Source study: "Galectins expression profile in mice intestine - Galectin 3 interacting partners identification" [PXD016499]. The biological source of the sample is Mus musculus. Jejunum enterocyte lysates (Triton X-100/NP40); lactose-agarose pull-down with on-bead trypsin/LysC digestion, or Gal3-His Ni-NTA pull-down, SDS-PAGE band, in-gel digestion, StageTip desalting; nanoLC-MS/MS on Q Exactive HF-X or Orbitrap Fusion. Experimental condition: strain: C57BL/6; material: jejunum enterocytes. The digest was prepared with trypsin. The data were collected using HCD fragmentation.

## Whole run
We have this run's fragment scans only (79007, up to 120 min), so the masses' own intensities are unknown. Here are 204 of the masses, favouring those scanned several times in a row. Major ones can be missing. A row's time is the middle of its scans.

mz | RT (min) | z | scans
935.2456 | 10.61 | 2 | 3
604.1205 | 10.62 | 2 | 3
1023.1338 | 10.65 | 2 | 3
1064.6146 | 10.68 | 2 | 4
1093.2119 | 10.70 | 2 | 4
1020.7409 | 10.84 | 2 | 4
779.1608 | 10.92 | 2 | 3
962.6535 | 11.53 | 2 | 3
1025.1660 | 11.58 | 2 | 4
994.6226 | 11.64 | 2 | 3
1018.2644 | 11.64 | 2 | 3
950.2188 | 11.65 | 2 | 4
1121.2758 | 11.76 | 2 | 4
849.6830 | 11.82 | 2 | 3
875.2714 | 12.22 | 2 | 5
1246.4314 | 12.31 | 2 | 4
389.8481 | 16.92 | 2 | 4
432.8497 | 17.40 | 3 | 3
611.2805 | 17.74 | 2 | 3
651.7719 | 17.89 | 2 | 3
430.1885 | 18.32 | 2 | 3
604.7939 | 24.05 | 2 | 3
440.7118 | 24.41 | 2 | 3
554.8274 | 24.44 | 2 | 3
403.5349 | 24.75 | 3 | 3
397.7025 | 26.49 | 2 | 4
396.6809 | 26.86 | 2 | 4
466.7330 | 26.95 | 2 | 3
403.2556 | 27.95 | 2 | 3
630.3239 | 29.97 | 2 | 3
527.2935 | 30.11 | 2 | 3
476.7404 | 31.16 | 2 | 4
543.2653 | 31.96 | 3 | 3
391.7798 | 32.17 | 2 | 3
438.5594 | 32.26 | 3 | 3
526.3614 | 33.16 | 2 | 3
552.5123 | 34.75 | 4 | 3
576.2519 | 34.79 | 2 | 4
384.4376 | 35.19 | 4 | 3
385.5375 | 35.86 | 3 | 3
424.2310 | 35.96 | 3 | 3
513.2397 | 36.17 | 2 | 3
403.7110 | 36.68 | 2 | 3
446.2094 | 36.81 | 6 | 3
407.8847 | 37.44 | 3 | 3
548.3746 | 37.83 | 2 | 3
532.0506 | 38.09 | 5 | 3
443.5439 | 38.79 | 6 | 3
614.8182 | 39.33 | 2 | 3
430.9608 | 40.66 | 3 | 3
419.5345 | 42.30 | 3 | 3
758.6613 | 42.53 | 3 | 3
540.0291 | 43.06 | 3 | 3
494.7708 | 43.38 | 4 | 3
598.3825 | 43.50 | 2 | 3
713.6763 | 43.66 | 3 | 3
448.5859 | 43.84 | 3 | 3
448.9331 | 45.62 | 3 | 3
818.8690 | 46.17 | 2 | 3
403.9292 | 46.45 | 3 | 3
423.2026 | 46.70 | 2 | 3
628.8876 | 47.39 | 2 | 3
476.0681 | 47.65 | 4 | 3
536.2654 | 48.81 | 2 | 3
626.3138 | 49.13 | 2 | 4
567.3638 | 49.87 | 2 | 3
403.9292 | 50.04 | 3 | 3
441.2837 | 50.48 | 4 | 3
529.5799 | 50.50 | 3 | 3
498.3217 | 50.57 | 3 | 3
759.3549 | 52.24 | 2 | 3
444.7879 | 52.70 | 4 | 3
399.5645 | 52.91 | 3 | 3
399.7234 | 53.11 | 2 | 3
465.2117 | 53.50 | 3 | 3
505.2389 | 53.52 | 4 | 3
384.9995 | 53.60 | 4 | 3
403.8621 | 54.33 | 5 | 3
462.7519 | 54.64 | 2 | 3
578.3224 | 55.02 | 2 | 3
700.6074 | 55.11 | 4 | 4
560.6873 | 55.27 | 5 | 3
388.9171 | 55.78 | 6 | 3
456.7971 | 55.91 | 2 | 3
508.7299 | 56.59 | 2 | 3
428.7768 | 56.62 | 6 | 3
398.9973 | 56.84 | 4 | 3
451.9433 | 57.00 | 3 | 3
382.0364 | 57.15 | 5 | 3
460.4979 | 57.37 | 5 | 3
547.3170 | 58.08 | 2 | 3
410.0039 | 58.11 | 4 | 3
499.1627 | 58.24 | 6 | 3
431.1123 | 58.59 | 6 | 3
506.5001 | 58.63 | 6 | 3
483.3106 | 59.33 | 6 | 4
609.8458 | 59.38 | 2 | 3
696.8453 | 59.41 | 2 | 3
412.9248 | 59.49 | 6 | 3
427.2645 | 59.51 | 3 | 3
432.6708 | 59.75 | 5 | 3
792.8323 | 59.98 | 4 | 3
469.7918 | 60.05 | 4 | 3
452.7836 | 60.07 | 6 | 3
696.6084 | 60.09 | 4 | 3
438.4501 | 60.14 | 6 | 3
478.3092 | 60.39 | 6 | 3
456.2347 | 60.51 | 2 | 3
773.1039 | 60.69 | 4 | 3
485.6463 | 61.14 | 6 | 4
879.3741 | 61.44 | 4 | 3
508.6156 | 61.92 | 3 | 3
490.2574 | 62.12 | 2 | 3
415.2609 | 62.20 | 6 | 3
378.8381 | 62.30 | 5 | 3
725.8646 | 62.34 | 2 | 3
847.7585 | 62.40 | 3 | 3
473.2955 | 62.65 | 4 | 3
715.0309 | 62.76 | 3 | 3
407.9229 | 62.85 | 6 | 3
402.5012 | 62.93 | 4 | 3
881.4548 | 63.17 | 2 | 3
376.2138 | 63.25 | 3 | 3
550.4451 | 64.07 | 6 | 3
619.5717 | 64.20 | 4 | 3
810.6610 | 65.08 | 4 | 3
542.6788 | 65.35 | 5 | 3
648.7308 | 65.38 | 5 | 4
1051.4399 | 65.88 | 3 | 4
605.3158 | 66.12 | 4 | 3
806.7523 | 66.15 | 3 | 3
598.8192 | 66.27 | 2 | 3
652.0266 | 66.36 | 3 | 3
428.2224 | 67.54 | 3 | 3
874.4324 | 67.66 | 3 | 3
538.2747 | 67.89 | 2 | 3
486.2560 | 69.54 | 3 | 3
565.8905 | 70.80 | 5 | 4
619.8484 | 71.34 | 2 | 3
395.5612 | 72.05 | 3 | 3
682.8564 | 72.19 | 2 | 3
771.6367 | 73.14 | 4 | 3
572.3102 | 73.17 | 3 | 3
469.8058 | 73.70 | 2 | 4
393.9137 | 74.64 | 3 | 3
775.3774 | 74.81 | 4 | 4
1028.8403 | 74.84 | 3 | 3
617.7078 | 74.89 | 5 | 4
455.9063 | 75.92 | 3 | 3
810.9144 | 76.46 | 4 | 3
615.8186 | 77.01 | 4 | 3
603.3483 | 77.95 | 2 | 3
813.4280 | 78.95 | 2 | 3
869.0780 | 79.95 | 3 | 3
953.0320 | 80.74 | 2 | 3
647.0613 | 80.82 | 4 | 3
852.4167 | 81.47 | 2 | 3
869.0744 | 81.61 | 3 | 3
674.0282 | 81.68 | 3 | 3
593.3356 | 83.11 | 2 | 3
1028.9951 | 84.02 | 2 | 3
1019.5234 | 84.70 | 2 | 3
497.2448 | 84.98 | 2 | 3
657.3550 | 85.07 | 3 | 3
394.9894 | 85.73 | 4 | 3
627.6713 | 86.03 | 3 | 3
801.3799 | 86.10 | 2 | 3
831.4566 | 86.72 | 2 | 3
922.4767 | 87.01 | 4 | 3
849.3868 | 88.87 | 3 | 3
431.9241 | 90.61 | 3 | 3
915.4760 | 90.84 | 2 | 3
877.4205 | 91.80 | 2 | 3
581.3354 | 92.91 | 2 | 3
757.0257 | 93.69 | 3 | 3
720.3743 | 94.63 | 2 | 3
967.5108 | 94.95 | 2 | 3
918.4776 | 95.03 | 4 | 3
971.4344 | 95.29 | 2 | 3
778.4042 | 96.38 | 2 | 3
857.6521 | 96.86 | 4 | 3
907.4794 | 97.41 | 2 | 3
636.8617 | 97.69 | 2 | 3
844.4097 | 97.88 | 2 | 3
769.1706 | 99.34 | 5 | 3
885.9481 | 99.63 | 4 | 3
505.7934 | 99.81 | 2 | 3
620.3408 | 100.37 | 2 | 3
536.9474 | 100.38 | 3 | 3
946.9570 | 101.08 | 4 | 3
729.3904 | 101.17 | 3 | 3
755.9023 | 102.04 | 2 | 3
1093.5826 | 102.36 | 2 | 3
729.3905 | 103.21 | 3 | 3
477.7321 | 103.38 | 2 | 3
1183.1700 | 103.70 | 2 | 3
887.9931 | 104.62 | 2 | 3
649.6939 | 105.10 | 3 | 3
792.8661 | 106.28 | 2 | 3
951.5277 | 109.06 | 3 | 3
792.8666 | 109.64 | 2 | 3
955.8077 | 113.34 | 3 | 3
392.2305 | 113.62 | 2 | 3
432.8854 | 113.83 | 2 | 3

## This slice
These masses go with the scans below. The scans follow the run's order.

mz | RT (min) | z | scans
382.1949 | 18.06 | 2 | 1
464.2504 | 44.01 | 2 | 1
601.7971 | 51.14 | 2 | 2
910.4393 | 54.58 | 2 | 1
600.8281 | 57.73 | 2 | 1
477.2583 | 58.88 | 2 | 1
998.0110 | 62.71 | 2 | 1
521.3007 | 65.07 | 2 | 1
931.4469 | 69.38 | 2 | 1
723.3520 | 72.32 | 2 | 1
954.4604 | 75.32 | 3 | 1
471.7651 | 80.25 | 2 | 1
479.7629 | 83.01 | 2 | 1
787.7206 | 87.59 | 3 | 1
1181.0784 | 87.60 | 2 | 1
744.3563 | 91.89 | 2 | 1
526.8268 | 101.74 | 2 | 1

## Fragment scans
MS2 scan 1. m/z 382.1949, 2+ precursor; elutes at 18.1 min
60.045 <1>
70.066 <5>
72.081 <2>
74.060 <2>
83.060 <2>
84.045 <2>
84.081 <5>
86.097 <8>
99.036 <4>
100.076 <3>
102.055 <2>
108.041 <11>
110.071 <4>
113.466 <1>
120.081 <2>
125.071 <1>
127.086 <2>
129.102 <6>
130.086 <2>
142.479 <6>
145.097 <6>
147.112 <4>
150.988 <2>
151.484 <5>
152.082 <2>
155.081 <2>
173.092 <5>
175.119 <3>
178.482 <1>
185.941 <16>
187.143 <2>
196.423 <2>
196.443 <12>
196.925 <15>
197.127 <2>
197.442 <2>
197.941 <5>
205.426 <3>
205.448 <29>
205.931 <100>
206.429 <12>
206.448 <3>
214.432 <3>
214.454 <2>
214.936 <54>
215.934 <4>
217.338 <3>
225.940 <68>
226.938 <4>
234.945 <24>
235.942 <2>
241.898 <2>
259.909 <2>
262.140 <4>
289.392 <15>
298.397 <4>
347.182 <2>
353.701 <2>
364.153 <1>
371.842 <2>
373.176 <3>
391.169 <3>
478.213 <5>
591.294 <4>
Fragment assignments:
  147.112 y1
  262.140 y2
  478.213 y4
  591.294 y5
  173.092 b2
  129.102 y1-H2O
  130.086 y1-NH3
  373.176 y3-H2O
  155.081 b2-H2O
  145.097 a2
  60.045 S immonium
  74.060 T immonium
  84.045 E-H2O immonium
  84.081 K-NH3 immonium
  86.097 L/I immonium
  102.055 E immonium
Shortlist:
* ATLSEDK - high, 90%

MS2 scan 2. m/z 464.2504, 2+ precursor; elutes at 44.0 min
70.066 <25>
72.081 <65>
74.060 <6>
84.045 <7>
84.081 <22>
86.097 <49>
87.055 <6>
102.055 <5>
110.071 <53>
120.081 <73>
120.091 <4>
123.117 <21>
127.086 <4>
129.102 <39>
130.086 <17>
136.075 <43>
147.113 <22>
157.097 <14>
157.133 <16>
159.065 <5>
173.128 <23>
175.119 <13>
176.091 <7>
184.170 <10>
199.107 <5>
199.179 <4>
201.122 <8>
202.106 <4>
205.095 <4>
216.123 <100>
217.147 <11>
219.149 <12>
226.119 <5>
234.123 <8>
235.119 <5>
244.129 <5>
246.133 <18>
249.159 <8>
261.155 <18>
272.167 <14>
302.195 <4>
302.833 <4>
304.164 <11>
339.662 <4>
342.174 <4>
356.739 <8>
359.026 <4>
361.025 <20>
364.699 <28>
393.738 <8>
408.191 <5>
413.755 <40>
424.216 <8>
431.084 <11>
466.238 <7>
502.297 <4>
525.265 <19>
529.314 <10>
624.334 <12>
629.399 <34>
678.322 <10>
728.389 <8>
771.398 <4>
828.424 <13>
Fragment assignments:
  147.113 y1
  261.155 y2
  424.216 y3
  525.265 y4
  624.334 y5
  771.398 y6
  828.424 y7
  157.097 b2
  304.164 b3
  130.086 y1-NH3
  244.129 y2-NH3
  129.102 a2
  72.081 V immonium
  74.060 T immonium
  84.081 K-NH3 immonium
  87.055 N immonium
  120.081 F immonium
  136.075 Y immonium
Shortlist:
* VGFVTYNK - very high, 99%

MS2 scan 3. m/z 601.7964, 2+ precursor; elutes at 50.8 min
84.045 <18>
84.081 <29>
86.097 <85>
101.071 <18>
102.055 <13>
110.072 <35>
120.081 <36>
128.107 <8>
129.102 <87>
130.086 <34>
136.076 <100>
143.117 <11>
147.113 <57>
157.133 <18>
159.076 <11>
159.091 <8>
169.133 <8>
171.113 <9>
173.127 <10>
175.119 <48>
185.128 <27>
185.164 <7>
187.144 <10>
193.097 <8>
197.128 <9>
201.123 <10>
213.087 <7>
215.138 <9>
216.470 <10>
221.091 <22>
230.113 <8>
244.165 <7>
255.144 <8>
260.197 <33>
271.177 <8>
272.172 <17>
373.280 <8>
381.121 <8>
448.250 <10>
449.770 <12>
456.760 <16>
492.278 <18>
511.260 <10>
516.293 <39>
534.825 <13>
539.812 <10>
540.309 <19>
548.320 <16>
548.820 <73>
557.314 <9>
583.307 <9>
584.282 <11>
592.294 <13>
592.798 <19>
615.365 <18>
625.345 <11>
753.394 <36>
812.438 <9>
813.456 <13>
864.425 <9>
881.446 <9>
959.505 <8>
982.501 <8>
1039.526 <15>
Fragment assignments:
  147.113 y1
  260.197 y2
  373.280 y3
  753.394 y6
  881.446 y7
  982.501 y8
  1039.526 y9
  221.091 b2
  129.102 y1-H2O
  130.086 y1-NH3
  864.425 y7-NH3
  511.260 y9-H2O^2
  193.097 a2
  381.121 int(GC(cam)Y)
  84.045 Q-NH3 immonium
  84.081 K-NH3 immonium
  86.097 L/I immonium
  101.071 Q immonium
  136.076 Y immonium
Shortlist:
* YGTQGC(cam)YLLK - very high, 99%

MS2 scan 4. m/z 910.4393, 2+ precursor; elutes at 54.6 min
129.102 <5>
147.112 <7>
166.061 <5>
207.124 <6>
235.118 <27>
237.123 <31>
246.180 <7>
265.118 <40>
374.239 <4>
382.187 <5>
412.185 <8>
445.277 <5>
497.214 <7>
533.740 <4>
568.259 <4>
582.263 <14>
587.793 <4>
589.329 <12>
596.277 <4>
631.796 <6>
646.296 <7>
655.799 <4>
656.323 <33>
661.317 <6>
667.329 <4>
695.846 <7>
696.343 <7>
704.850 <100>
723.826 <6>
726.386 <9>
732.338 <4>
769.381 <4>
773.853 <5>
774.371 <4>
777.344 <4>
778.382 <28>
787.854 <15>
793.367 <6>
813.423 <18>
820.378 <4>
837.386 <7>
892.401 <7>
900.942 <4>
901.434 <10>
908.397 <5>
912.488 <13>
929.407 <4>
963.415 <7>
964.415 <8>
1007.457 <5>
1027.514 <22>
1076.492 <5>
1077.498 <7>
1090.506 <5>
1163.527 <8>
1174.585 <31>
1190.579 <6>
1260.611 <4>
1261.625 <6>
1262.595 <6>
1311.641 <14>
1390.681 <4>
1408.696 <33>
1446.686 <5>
Fragment assignments:
  147.112 y1
  246.180 y2
  374.239 y3
  445.277 y4
  589.329 y6
  726.386 y7
  813.423 y8
  912.488 y9
  1027.514 y10
  1174.585 y11
  587.793 y11^2
  1311.641 y12
  656.323 y12^2
  1408.696 y13
  704.850 y13^2
  778.382 y14^2
  265.118 b2
  412.185 b3
  646.296 b5
  793.367 b6
  908.397 b7
  1007.457 b8
  723.826 b13^2
  787.854 b14^2
  837.386 b15^2
  129.102 y1-H2O
  1390.681 y13-H2O
  695.846 y13-H2O^2
  696.343 y13-NH3^2
  769.381 y14-H2O^2
  1076.492 b9-H2O
  237.123 a2
  901.434 precursor-H2O^2
  207.124 int(PH-CO)
  235.118 int(PH)
  382.187 int(FPH)
  497.214 int(PHFD)
  596.277 int(PHFDV)
  1077.498 b9-H2O iso1
Shortlist:
* TYFPHFDVSHGSAQVK - very high, 99%

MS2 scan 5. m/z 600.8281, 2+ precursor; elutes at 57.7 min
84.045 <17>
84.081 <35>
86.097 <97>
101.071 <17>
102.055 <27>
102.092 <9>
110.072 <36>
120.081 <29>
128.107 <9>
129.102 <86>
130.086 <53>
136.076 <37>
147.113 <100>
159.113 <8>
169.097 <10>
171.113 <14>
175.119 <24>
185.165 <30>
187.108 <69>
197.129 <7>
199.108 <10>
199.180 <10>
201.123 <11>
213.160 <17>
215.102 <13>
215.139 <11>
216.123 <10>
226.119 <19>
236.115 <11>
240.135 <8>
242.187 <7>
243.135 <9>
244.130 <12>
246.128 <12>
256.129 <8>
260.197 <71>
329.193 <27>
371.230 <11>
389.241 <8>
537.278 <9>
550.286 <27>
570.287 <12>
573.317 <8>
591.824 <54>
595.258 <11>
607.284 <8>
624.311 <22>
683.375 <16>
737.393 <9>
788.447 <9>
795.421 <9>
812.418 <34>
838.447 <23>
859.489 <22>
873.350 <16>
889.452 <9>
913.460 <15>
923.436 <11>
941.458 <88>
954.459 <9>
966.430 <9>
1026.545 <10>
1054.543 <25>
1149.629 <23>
Fragment assignments:
  147.113 y1
  260.197 y2
  389.241 y3
  889.452 y7
  570.287 b4
  683.375 b5
  812.418 b6
  941.458 b7
  1054.543 b8
  129.102 y1-H2O
  130.086 y1-NH3
  242.187 y2-H2O
  371.230 y3-H2O
  128.107 a1
  913.460 a7
  1026.545 a8
  591.824 precursor-H2O^2
  215.139 int(EI-CO)
  243.135 int(EI)
  84.045 E-H2O immonium
  84.081 K-NH3 immonium
  86.097 L/I immonium
  102.055 E immonium
Shortlist:
* (ac)-LREEIEELK - low, 60%

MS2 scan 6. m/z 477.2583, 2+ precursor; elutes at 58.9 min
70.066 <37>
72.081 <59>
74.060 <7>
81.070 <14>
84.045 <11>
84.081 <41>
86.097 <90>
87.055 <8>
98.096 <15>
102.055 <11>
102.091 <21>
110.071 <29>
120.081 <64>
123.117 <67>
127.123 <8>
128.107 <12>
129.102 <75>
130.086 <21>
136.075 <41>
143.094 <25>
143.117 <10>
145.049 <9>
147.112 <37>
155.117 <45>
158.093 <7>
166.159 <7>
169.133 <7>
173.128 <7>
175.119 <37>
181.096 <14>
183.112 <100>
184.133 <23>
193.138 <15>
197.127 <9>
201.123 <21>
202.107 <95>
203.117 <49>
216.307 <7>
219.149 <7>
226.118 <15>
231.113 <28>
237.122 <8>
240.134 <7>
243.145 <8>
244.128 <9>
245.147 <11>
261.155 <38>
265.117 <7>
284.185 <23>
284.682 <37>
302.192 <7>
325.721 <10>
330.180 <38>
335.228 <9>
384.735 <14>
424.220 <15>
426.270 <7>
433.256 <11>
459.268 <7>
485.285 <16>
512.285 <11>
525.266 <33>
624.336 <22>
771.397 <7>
Compared with scan 2, the neutral mass is about 26.02 Da heavier. The peaks in common include scan 2's y1, y2, y3, y4, y5 and y6. Moved by the same mass: that scan's b2 to 183.112, b3 to 330.180.
Fragment assignments:
  147.112 y1
  261.155 y2
  424.220 y3
  525.266 y4
  624.336 y5
  771.397 y6
  183.112 b2
  330.180 b3
  129.102 y1-H2O
  130.086 y1-NH3
  243.145 y2-H2O
  244.128 y2-NH3
  512.285 b5-H2O
  98.096 a1
  155.117 a2
  72.081 V immonium
  74.060 T immonium
  84.081 K-NH3 immonium
  87.055 N immonium
  120.081 F immonium
  136.075 Y immonium
Shortlist:
* (+26)-VGFVTYNK - high, 90%

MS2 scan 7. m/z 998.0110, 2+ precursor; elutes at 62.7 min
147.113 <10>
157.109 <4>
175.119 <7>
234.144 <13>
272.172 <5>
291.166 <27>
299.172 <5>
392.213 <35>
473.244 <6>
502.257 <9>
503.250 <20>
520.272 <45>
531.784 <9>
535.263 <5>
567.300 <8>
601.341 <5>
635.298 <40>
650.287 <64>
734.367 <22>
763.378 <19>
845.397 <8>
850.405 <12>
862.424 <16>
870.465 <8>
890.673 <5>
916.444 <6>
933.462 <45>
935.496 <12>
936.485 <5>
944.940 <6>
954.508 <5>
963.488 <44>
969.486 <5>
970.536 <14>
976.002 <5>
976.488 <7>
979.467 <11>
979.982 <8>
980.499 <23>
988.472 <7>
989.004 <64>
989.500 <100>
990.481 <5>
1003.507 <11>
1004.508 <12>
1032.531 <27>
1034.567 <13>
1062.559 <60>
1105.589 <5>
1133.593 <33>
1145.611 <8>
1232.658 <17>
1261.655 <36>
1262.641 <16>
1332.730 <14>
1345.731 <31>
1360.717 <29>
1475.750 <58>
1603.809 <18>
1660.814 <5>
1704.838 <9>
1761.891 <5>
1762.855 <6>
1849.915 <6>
Fragment assignments:
  147.113 y1
  234.144 y2
  291.166 y3
  392.213 y4
  520.272 y5
  635.298 y6
  734.367 y7
  862.424 y8
  933.462 y9
  1032.531 y10
  1145.611 y11
  1232.658 y12
  1345.731 y13
  535.263 b4
  650.287 b5
  763.378 b6
  850.405 b7
  963.488 b8
  1062.559 b9
  531.784 b9^2
  1133.593 b10
  567.300 b10^2
  1261.655 b11
  1360.717 b12
  1475.750 b13
  1603.809 b14
  1704.838 b15
  1761.891 b16
  502.257 y5-H2O
  503.250 y5-NH3
  845.397 y8-NH3
  916.444 y9-NH3
  935.496 a8
  1034.567 a9
  1332.730 a12
  989.004 precursor-H2O^2
  989.500 precursor-NH3^2
  299.172 int(VAQ)
Shortlist:
* RQSYDISIVAQVDQTGSK - very high, 99%

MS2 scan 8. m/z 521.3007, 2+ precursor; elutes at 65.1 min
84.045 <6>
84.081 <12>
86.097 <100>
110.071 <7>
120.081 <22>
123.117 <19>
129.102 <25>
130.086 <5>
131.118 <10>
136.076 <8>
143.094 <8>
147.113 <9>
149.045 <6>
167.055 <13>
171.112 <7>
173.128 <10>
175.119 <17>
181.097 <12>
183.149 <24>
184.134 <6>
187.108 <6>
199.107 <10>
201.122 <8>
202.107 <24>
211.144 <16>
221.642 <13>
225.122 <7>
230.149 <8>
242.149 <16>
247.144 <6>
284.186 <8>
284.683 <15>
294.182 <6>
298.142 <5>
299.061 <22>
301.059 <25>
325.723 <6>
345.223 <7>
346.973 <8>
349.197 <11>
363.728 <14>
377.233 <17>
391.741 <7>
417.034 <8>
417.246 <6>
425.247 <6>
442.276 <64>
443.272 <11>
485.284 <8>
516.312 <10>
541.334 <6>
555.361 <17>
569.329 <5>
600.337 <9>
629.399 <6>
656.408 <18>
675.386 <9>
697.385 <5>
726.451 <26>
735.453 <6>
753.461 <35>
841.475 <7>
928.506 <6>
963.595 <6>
Fragment assignments:
  175.119 y1
  417.246 y3
  516.312 y4
  629.399 y5
  726.451 y6
  363.728 y6^2
  841.475 y7
  928.506 y8
  201.122 b2
  298.142 b3-H2O
  173.128 a2
  84.045 E-H2O immonium
  86.097 L/I immonium
Shortlist:
* LSDPLVLER - very high, 99%

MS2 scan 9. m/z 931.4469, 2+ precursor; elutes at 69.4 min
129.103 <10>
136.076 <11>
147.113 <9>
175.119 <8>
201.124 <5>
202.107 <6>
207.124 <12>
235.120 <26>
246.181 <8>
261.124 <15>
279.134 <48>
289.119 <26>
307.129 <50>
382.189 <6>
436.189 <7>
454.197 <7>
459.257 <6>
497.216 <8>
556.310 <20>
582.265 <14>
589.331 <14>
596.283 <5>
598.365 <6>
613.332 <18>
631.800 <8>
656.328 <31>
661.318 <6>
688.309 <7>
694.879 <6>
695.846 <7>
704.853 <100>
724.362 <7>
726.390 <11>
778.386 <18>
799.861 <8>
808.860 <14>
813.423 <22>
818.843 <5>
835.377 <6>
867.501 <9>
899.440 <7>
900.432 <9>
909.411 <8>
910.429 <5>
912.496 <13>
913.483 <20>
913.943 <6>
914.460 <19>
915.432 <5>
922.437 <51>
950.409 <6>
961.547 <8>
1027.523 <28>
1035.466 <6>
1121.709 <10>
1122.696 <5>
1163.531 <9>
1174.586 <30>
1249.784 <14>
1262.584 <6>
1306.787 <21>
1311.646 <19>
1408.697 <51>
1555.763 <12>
Against scan 4, this peptide measures about 42.02 Da heavier. The peaks in common include scan 4's y9, y10, y11, y12, y12^2, y13, y13^2 and y14^2. Moved by the same mass: that scan's b2 to 307.129, b3 to 454.197, b5 to 688.309, b6 to 835.377, b7 to 950.409.
Fragment assignments:
  147.113 y1
  246.181 y2
  589.331 y6
  726.390 y7
  813.423 y8
  912.496 y9
  1027.523 y10
  1174.586 y11
  1311.646 y12
  656.328 y12^2
  1408.697 y13
  704.853 y13^2
  1555.763 y14
  778.386 y14^2
  307.129 b2
  454.197 b3
  688.309 b5
  835.377 b6
  950.409 b7
  808.860 b14^2
  129.103 y1-H2O
  695.846 y13-H2O^2
  289.119 b2-H2O
  436.189 b3-H2O
  799.861 b14-H2O^2
  279.134 a2
  922.437 precursor-H2O^2
  207.124 int(PH-CO)
  235.120 int(PH)
  382.189 int(FPH)
  497.216 int(PHFD)
  596.283 int(PHFDV)
  136.076 Y immonium
Shortlist:
* (ac)-TYFPHFDVSHGSAQVK - moderate, 75%

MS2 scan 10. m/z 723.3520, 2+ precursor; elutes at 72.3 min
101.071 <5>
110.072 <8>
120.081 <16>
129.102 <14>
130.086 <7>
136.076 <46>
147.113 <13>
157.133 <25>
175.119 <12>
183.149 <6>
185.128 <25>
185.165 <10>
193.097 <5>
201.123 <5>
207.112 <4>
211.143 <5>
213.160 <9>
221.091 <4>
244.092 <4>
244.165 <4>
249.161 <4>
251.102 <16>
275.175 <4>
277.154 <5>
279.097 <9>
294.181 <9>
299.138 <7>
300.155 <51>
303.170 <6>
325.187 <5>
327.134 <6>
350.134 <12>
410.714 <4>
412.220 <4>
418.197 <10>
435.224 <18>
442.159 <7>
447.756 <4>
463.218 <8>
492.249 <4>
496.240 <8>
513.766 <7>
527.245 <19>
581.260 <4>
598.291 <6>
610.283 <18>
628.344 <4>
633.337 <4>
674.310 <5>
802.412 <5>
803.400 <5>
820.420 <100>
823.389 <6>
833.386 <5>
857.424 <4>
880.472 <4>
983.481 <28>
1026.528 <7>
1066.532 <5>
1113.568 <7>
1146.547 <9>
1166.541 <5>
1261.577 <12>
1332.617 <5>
Fragment assignments:
  147.113 y1
  294.181 y2
  496.240 y4
  610.283 y5
  820.420 y7
  410.714 y7^2
  983.481 y8
  492.249 y8^2
  1146.547 y9
  1261.577 y10
  1332.617 y11
  185.128 b2
  300.155 b3
  463.218 b4
  129.102 y1-H2O
  130.086 y1-NH3
  277.154 y2-NH3
  802.412 y7-H2O
  803.400 y7-NH3
  157.133 a2
  435.224 a4
  183.149 int(PI-CO)
  211.143 int(PI)
  251.102 int(DY-CO)
  279.097 int(DY)
  299.138 int(YY-CO)
  325.187 int(PIN)
  327.134 int(YY)
  350.134 int(ADY)
  412.220 int(PINS)
  442.159 int(DYY)
  527.245 int(PINSD)
  674.310 int(PINSDF)
  120.081 F immonium
  136.076 Y immonium
Shortlist:
* LADYYPINSDFK - very high, 99%

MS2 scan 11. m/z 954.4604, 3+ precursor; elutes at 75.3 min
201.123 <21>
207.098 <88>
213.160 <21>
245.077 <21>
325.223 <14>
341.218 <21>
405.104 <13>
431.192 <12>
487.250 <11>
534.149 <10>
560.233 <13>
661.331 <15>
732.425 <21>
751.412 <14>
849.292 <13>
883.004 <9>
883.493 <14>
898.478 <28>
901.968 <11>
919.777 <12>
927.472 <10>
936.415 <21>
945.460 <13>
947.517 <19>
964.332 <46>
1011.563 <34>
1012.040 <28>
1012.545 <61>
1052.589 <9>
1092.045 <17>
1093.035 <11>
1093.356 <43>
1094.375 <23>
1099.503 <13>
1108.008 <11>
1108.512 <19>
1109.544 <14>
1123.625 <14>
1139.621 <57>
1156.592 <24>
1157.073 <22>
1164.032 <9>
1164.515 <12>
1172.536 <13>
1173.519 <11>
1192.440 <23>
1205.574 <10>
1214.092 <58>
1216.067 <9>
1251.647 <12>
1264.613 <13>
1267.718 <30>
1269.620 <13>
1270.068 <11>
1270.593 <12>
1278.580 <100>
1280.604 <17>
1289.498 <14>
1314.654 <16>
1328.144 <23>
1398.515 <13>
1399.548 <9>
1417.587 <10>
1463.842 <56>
Fragment assignments:
  207.098 y2
  213.160 b2
  341.218 b3
  751.412 b7
  898.478 b8
  1011.563 b9
  1139.621 b10
  1267.718 b11
  1463.842 b13
  732.425 b13^2
  883.004 b16^2
  947.517 b17^2
  1012.040 b18^2
  1092.045 b19^2
  1214.092 b21^2
  1328.144 b23^2
  1205.574 b21-NH3^2
  1269.620 b22-H2O^2
  201.123 int(VT)
  245.077 int(ED)
  325.223 int(KPV)
  431.192 int(PGFE)
  534.149 int(EC(cam)ED)
  560.233 int(PGFEE)
  1012.545 b18^2 iso1
Shortlist:
* VIQATTHFLQKPVPGFEEC(cam)EDEVTS - very high, 99%

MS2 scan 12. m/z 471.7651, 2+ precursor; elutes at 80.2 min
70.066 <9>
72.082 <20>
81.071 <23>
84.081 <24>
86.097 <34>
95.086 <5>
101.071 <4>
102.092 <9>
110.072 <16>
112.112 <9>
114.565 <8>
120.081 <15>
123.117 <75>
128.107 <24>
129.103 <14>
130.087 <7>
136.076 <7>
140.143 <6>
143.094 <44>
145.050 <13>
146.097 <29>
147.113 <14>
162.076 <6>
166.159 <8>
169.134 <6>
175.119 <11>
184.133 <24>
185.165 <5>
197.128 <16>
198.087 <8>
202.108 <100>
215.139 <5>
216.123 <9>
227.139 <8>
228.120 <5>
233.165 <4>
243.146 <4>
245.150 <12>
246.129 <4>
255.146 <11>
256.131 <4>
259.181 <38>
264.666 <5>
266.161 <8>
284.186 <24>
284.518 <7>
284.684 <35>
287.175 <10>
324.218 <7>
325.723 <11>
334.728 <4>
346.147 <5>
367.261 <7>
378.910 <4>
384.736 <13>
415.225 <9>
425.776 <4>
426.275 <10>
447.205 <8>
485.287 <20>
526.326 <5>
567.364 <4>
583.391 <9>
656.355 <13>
Fragment assignments: nothing assigned
Shortlist: no reliable match

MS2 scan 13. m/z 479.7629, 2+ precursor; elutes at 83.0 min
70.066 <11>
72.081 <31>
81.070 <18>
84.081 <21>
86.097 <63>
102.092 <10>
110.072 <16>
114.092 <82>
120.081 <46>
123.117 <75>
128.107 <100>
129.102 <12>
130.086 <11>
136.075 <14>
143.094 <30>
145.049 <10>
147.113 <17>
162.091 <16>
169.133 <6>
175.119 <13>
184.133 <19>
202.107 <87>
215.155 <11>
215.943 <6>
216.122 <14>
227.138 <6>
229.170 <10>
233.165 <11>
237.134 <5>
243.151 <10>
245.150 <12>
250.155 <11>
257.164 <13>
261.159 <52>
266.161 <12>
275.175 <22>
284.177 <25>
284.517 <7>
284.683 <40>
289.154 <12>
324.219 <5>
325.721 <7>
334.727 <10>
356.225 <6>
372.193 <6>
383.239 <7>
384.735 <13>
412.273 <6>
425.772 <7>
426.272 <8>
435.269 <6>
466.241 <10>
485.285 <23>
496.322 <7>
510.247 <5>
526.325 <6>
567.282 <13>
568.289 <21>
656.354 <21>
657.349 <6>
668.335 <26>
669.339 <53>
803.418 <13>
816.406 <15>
Fragment assignments:
  147.113 y1
  383.239 y3
  496.322 y4
  656.354 y5
  803.418 y6
  129.102 y1-H2O
  130.086 y1-NH3
  266.161 y2-H2O
  657.349 b5-H2O
  128.107 a1
  275.175 a2
  510.247 int(C(cam)LVH)
  72.081 V immonium
  84.081 K-NH3 immonium
  86.097 L/I immonium
  110.072 H immonium
  120.081 F immonium
Shortlist:
* (ac)-IFC(cam)LVHK - moderate, 75%

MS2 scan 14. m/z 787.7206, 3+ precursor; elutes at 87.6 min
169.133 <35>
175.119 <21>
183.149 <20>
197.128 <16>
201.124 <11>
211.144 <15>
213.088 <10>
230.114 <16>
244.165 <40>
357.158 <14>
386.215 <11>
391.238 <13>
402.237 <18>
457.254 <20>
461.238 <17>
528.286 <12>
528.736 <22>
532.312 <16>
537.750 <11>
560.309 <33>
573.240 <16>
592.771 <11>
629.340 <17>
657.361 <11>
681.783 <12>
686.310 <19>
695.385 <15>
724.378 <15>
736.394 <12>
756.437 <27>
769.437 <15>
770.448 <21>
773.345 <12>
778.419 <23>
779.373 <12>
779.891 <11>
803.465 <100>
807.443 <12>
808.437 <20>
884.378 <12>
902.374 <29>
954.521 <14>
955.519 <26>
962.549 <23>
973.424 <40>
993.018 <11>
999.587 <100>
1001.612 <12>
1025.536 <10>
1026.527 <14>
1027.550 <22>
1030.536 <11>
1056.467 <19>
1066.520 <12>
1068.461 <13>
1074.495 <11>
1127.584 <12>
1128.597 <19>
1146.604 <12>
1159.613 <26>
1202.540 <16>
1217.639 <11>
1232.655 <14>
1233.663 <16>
Fragment assignments:
  244.165 y2
  803.465 y7
  402.237 y7^2
  999.587 y9
  1159.613 y10
  211.144 b2
  686.310 b6
  773.345 b7
  973.424 b9
  1202.540 b11
  884.378 b8-H2O
  1056.467 b10-H2O
  183.149 a2
  357.158 int(C(cam)PV)
  461.238 int(PLSY)
  560.309 int(PLSYV)
  657.361 int(PVPLSY)
Shortlist:
* LPC(cam)SLDSEATQC(cam)PVPLSYVPK - very high, 98%

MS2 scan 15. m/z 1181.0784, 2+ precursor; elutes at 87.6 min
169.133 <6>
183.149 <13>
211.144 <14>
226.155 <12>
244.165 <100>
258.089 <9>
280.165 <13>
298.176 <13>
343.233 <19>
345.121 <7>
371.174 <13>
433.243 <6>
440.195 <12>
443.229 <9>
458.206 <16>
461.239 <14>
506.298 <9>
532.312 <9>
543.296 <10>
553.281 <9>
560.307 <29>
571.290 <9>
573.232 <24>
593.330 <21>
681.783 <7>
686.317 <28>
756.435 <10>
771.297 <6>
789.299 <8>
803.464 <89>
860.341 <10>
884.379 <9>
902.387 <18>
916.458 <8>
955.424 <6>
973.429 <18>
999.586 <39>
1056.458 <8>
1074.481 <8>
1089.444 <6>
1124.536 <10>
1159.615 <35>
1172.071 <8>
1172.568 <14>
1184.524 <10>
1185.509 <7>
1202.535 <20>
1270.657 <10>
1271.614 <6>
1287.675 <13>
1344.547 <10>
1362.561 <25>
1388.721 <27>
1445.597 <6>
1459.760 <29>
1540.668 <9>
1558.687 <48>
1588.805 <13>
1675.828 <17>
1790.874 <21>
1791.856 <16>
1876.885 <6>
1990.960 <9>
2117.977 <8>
The same neutral mass as scan 14, in a different charge state and at about the same time. Shared peaks include that scan's b2, b6, b9, b11, y2, y7, y9 and y10.
Fragment assignments:
  244.165 y2
  343.233 y3
  506.298 y4
  593.330 y5
  803.464 y7
  999.586 y9
  1159.615 y10
  1287.675 y11
  1388.721 y12
  1459.760 y13
  1588.805 y14
  1675.828 y15
  1790.874 y16
  1990.960 y18
  1124.536 y20^2
  211.144 b2
  371.174 b3
  458.206 b4
  571.290 b5
  686.317 b6
  902.387 b8
  973.429 b9
  1074.481 b10
  1202.535 b11
  1362.561 b12
  1558.687 b14
  2117.977 b19
  226.155 y2-H2O
  1270.657 y11-NH3
  440.195 b4-H2O
  553.281 b5-H2O
  884.379 b8-H2O
  955.424 b9-H2O
  1056.458 b10-H2O
  1184.524 b11-H2O
  1185.509 b11-NH3
  1344.547 b12-H2O
  1540.668 b14-H2O
  183.149 a2
  543.296 a5
  1172.071 precursor-H2O^2
  1172.568 precursor-NH3^2
  258.089 int(PC(cam))
  280.165 int(PLS-H2O)
  298.176 int(PLS)
  345.121 int(PC(cam)S)
  461.239 int(PLSY)
  560.307 int(PLSYV)
  573.232 int(PC(cam)SLD)
Shortlist:
* LPC(cam)SLDSEATQC(cam)PVPLSYVPK - very high, 99%

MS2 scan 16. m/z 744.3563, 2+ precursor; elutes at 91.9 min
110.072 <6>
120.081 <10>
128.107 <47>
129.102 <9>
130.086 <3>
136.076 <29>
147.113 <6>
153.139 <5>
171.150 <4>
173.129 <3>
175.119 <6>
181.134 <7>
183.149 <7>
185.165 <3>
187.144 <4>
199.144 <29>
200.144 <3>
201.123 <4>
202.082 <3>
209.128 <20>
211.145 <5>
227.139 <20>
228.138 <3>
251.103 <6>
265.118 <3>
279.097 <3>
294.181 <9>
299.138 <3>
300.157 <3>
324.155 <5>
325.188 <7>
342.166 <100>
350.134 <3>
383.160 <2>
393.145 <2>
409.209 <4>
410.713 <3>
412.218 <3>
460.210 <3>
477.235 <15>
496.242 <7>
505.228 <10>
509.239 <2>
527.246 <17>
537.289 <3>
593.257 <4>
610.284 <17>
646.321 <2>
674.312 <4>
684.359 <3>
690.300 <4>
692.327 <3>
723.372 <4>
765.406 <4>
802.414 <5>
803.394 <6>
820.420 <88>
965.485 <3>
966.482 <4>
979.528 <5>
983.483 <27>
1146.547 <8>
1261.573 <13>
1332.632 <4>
Compared with scan 10, this peptide measures about 42.01 Da heavier. Recurring here: that scan's y2, y4, y5, y7, y7^2, y8, y9 and y10. Shifted by that mass: scan 10's b2 to 227.139, b3 to 342.166, b4 to 505.228.
Fragment assignments:
  147.113 y1
  294.181 y2
  409.209 y3
  496.242 y4
  610.284 y5
  723.372 y6
  820.420 y7
  410.713 y7^2
  983.483 y8
  1146.547 y9
  1261.573 y10
  227.139 b2
  342.166 b3
  505.228 b4
  129.102 y1-H2O
  130.086 y1-NH3
  593.257 y5-NH3
  802.414 y7-H2O
  803.394 y7-NH3
  209.128 b2-H2O
  324.155 b3-H2O
  128.107 a1
  199.144 a2
  477.235 a4
  183.149 int(PI-CO)
  202.082 int(NS)
  211.145 int(PI)
  251.103 int(DY-CO)
  279.097 int(DY)
  325.188 int(PIN)
  350.134 int(ADY)
  412.218 int(PINS)
  527.246 int(PINSD)
  674.312 int(PINSDF)
  120.081 F immonium
  136.076 Y immonium
Shortlist:
* (ac)-LADYYPINSDFK - high, 85%

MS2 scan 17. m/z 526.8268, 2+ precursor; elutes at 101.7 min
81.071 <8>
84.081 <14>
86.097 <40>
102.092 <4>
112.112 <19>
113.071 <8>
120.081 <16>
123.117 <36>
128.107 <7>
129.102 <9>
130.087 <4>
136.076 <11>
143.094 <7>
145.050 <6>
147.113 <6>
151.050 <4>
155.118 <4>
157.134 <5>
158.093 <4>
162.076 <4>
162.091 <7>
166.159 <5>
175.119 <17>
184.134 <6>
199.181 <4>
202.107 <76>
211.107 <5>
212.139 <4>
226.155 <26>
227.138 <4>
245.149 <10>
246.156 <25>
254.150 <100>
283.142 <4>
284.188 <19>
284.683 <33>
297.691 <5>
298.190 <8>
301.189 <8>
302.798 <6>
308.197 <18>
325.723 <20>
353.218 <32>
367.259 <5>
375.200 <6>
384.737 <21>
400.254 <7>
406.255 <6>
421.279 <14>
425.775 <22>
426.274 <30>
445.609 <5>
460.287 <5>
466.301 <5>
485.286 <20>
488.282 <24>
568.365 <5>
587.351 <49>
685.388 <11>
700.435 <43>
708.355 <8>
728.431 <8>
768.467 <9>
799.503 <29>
Fragment assignments:
  175.119 y1
  246.156 y2
  375.200 y3
  488.282 y4
  587.351 y5
  700.435 y6
  799.503 y7
  400.254 y7^2
  254.150 b2
  353.218 b3
  466.301 b4
  158.093 y1-NH3
  112.112 a1
  226.155 a2
  426.274 int(NVLV)
  86.097 L/I immonium
Shortlist:
* (+26)-INVLVLEAR - high, 85%

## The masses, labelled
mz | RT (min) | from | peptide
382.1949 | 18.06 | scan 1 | ATLSEDK
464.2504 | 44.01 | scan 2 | VGFVTYNK
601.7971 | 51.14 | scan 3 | YGTQGC(cam)YLLK
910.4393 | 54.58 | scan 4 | TYFPHFDVSHGSAQVK
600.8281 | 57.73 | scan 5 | (ac)-LREEIEELK (uncertain)
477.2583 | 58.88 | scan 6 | (+26)-VGFVTYNK
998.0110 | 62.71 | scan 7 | RQSYDISIVAQVDQTGSK
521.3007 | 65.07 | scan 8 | LSDPLVLER
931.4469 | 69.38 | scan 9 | (ac)-TYFPHFDVSHGSAQVK (uncertain)
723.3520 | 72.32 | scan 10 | LADYYPINSDFK
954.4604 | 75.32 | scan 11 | VIQATTHFLQKPVPGFEEC(cam)EDEVTS
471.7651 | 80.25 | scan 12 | unlabelled
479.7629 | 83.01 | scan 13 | (ac)-IFC(cam)LVHK (uncertain)
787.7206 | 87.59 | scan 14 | LPC(cam)SLDSEATQC(cam)PVPLSYVPK
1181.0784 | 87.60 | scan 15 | LPC(cam)SLDSEATQC(cam)PVPLSYVPK
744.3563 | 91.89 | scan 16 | (ac)-LADYYPINSDFK
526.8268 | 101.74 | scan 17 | (+26)-INVLVLEAR